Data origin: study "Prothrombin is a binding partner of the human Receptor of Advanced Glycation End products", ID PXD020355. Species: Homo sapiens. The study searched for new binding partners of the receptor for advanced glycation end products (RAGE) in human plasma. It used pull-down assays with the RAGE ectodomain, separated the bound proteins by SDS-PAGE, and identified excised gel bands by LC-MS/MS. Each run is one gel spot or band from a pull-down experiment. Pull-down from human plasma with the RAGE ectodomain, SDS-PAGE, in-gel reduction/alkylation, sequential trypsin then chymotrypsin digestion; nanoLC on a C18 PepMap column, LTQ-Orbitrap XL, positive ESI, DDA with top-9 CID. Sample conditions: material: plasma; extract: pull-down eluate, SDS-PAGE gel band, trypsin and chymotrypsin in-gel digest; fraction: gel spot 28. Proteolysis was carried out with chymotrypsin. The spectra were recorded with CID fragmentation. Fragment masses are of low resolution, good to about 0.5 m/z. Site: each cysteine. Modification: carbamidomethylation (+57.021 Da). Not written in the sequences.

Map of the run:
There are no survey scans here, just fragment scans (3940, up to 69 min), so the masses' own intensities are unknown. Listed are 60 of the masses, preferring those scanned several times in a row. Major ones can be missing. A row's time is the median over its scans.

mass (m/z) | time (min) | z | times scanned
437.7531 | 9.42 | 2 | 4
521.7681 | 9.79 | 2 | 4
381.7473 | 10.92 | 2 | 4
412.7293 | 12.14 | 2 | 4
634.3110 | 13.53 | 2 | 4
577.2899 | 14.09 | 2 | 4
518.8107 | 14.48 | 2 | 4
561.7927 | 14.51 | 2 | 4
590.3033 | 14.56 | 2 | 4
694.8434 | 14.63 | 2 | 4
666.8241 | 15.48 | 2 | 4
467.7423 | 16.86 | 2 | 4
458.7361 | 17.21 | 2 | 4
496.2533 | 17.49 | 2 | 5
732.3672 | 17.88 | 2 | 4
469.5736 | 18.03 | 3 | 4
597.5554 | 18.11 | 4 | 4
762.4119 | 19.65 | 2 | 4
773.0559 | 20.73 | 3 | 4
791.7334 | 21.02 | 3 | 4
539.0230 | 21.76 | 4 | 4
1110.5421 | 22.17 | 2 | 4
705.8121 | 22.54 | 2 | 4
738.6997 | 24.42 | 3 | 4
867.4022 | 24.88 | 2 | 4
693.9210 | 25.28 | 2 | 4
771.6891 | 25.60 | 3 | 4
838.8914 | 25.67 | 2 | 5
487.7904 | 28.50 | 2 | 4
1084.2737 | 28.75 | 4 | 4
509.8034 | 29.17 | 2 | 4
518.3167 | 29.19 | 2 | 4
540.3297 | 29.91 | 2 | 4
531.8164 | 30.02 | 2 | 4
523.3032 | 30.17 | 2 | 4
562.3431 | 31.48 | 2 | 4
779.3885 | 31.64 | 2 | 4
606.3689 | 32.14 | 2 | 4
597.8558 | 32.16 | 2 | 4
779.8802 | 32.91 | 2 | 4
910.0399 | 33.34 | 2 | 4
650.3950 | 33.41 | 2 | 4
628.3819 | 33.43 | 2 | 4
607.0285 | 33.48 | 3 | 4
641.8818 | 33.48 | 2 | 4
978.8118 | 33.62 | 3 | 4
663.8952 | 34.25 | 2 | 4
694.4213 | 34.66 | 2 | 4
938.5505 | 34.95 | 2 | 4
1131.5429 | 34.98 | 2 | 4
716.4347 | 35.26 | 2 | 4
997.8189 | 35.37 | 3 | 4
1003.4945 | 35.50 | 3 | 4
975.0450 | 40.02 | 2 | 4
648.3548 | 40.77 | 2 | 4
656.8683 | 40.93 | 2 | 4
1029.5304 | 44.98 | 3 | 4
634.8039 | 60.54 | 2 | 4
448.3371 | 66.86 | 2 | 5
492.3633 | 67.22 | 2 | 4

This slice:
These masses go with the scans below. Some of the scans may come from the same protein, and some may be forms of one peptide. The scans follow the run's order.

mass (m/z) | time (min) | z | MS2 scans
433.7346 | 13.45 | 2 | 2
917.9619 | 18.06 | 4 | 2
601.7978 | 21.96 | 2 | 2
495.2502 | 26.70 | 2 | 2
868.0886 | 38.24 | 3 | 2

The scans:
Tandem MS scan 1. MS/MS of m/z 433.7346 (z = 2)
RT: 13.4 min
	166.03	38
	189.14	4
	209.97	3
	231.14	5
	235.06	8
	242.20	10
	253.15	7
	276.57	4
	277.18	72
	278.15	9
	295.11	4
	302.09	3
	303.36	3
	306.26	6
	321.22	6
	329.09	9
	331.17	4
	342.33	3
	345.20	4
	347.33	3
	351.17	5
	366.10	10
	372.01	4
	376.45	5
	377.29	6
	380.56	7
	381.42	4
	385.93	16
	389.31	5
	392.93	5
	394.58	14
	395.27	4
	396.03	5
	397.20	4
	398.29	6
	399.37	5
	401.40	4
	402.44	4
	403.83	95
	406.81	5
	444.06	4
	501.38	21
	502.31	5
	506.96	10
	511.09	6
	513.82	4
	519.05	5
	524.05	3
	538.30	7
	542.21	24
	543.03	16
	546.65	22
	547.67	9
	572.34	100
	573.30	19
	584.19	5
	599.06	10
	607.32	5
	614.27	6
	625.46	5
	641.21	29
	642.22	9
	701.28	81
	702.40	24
Suggested sequence: QLGTTISF (95%)
Fragment matches: {"166.03": "y1", "253.15": "y2", "366.10": "y3", "625.46": "y6", "242.20": "b2", "501.38": "b5", "614.27": "b6", "701.28": "b7", "235.06": "y2-H2O", "607.32": "y6-H2O", "502.31": "b5+i", "702.40": "b7+i"}

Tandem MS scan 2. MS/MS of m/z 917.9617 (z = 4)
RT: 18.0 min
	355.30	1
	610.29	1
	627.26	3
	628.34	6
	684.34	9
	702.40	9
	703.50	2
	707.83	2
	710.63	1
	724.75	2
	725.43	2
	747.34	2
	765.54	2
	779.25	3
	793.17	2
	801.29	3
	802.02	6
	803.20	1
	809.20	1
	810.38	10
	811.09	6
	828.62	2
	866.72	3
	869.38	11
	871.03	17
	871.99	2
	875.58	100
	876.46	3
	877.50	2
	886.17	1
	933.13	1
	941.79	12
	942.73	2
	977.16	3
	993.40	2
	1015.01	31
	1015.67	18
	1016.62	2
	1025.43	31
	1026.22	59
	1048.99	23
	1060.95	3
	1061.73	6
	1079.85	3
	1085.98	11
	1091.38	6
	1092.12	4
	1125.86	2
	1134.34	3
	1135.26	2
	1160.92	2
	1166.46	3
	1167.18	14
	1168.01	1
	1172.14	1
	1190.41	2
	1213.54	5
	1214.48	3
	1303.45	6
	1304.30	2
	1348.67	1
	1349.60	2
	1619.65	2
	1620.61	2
Suggested sequence: GNPEQTPVLKPEEEAPAPEVGASKPEGIDSRPETL (99%)
Fragment matches: {"702.40": "y6", "1213.54": "y11", "941.79": "y18(2+)", "628.34": "y18(3+)", "977.16": "y19(2+)", "1025.43": "y20(2+)", "1060.95": "y21(2+)", "1125.86": "y22(2+)", "1303.45": "y25(2+)", "869.38": "y25(3+)", "1015.01": "y29(3+)", "1091.38": "y31(3+)", "1134.34": "y32(3+)", "627.26": "b6", "810.38": "b15(2+)", "1085.98": "b21(2+)", "684.34": "y6-H2O or y20(3+)", "1048.99": "y30(3+) or b20-NH3(2+)", "703.50": "y6+i", "1214.48": "y11+i"}

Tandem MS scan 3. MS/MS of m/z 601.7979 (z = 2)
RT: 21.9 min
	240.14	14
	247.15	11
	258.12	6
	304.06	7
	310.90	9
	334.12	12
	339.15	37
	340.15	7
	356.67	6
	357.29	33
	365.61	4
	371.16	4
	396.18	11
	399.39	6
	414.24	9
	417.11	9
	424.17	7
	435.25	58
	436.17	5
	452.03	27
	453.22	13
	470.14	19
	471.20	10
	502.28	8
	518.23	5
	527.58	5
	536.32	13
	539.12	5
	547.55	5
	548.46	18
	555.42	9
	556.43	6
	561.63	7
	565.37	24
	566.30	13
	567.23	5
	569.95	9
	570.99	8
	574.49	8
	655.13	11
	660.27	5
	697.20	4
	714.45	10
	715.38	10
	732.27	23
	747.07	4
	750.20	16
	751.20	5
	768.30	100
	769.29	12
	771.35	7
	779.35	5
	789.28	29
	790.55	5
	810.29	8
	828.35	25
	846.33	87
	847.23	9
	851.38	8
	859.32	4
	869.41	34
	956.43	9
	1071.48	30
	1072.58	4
Suggested sequence: EQVGGPSLTSDL (99%)
Fragment matches: {"247.15": "y2", "334.12": "y3", "435.25": "y4", "548.46": "y5", "732.27": "y7", "789.28": "y8", "846.33": "y9", "258.12": "b2", "357.29": "b3", "414.24": "b4", "655.13": "b7", "768.30": "b8", "869.41": "b9", "956.43": "b10", "1071.48": "b11", "417.11": "y4-H2O", "771.35": "y8-H2O", "828.35": "y9-H2O", "240.14": "b2-H2O", "339.15": "b3-H2O", "396.18": "b4-H2O", "851.38": "b9-H2O", "436.17": "y4+i", "769.29": "b8+i", "847.23": "y9+i", "1072.58": "b11+i"}

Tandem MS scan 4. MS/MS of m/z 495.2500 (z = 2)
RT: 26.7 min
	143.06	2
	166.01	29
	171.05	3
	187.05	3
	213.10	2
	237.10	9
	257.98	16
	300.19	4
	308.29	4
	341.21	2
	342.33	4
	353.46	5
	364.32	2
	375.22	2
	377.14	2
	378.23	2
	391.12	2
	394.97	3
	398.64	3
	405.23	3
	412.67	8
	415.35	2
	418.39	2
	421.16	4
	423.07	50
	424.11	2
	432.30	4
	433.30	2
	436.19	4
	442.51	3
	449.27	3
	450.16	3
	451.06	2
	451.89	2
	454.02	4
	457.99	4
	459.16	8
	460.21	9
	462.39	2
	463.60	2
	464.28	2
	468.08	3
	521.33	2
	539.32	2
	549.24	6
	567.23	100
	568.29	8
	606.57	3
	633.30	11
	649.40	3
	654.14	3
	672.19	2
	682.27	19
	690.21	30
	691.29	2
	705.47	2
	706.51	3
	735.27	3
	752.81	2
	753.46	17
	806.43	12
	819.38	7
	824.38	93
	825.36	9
Suggested sequence: GIEGPIDAAF (99%)
Fragment matches: {"166.01": "y1", "237.10": "y2", "423.07": "y4", "633.30": "y6", "690.21": "y7", "819.38": "y8", "171.05": "b2", "300.19": "b3", "567.23": "b6", "682.27": "b7", "753.46": "b8", "824.38": "b9", "672.19": "y7-H2O", "436.19": "b5-H2O", "549.24": "b6-H2O", "735.27": "b8-H2O", "806.43": "b9-H2O", "143.06": "a2", "539.32": "a6", "424.11": "y4+i", "568.29": "b6+i", "691.29": "y7+i", "825.36": "b9+i"}

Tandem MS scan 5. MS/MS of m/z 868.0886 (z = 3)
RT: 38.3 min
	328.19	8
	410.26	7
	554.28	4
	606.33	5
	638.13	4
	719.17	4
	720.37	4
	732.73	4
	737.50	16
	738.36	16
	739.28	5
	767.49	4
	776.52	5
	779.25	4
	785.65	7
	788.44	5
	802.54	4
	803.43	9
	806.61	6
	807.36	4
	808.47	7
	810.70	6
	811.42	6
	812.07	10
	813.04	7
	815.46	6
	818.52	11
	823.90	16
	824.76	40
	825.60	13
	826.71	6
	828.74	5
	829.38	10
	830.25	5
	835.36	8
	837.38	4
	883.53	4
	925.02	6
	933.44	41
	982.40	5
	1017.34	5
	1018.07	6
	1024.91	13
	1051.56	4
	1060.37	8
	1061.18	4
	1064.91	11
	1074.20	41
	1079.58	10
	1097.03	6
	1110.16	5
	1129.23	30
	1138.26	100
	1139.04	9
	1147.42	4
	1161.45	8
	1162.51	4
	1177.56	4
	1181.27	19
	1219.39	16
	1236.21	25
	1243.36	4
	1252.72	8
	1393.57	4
Suggested sequence: unknown

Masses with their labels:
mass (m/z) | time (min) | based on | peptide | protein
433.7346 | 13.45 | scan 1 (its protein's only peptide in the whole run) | QLGTTISF | APOB (rests on one peptide)
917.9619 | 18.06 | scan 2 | GNPEQTPVLKPEEEAPAPEVGASKPEGIDSRPETL | VTN
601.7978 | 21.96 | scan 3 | EQVGGPSLTSDL | VTN
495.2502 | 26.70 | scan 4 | GIEGPIDAAF | VTN
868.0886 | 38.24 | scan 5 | unknown | -

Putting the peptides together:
- Scans 2, 3 and 4: 3 peptides of Vitronectin (VTN, P04004). These scans cover residues 91-102, 108-142 and 201-210 of its 478 residues.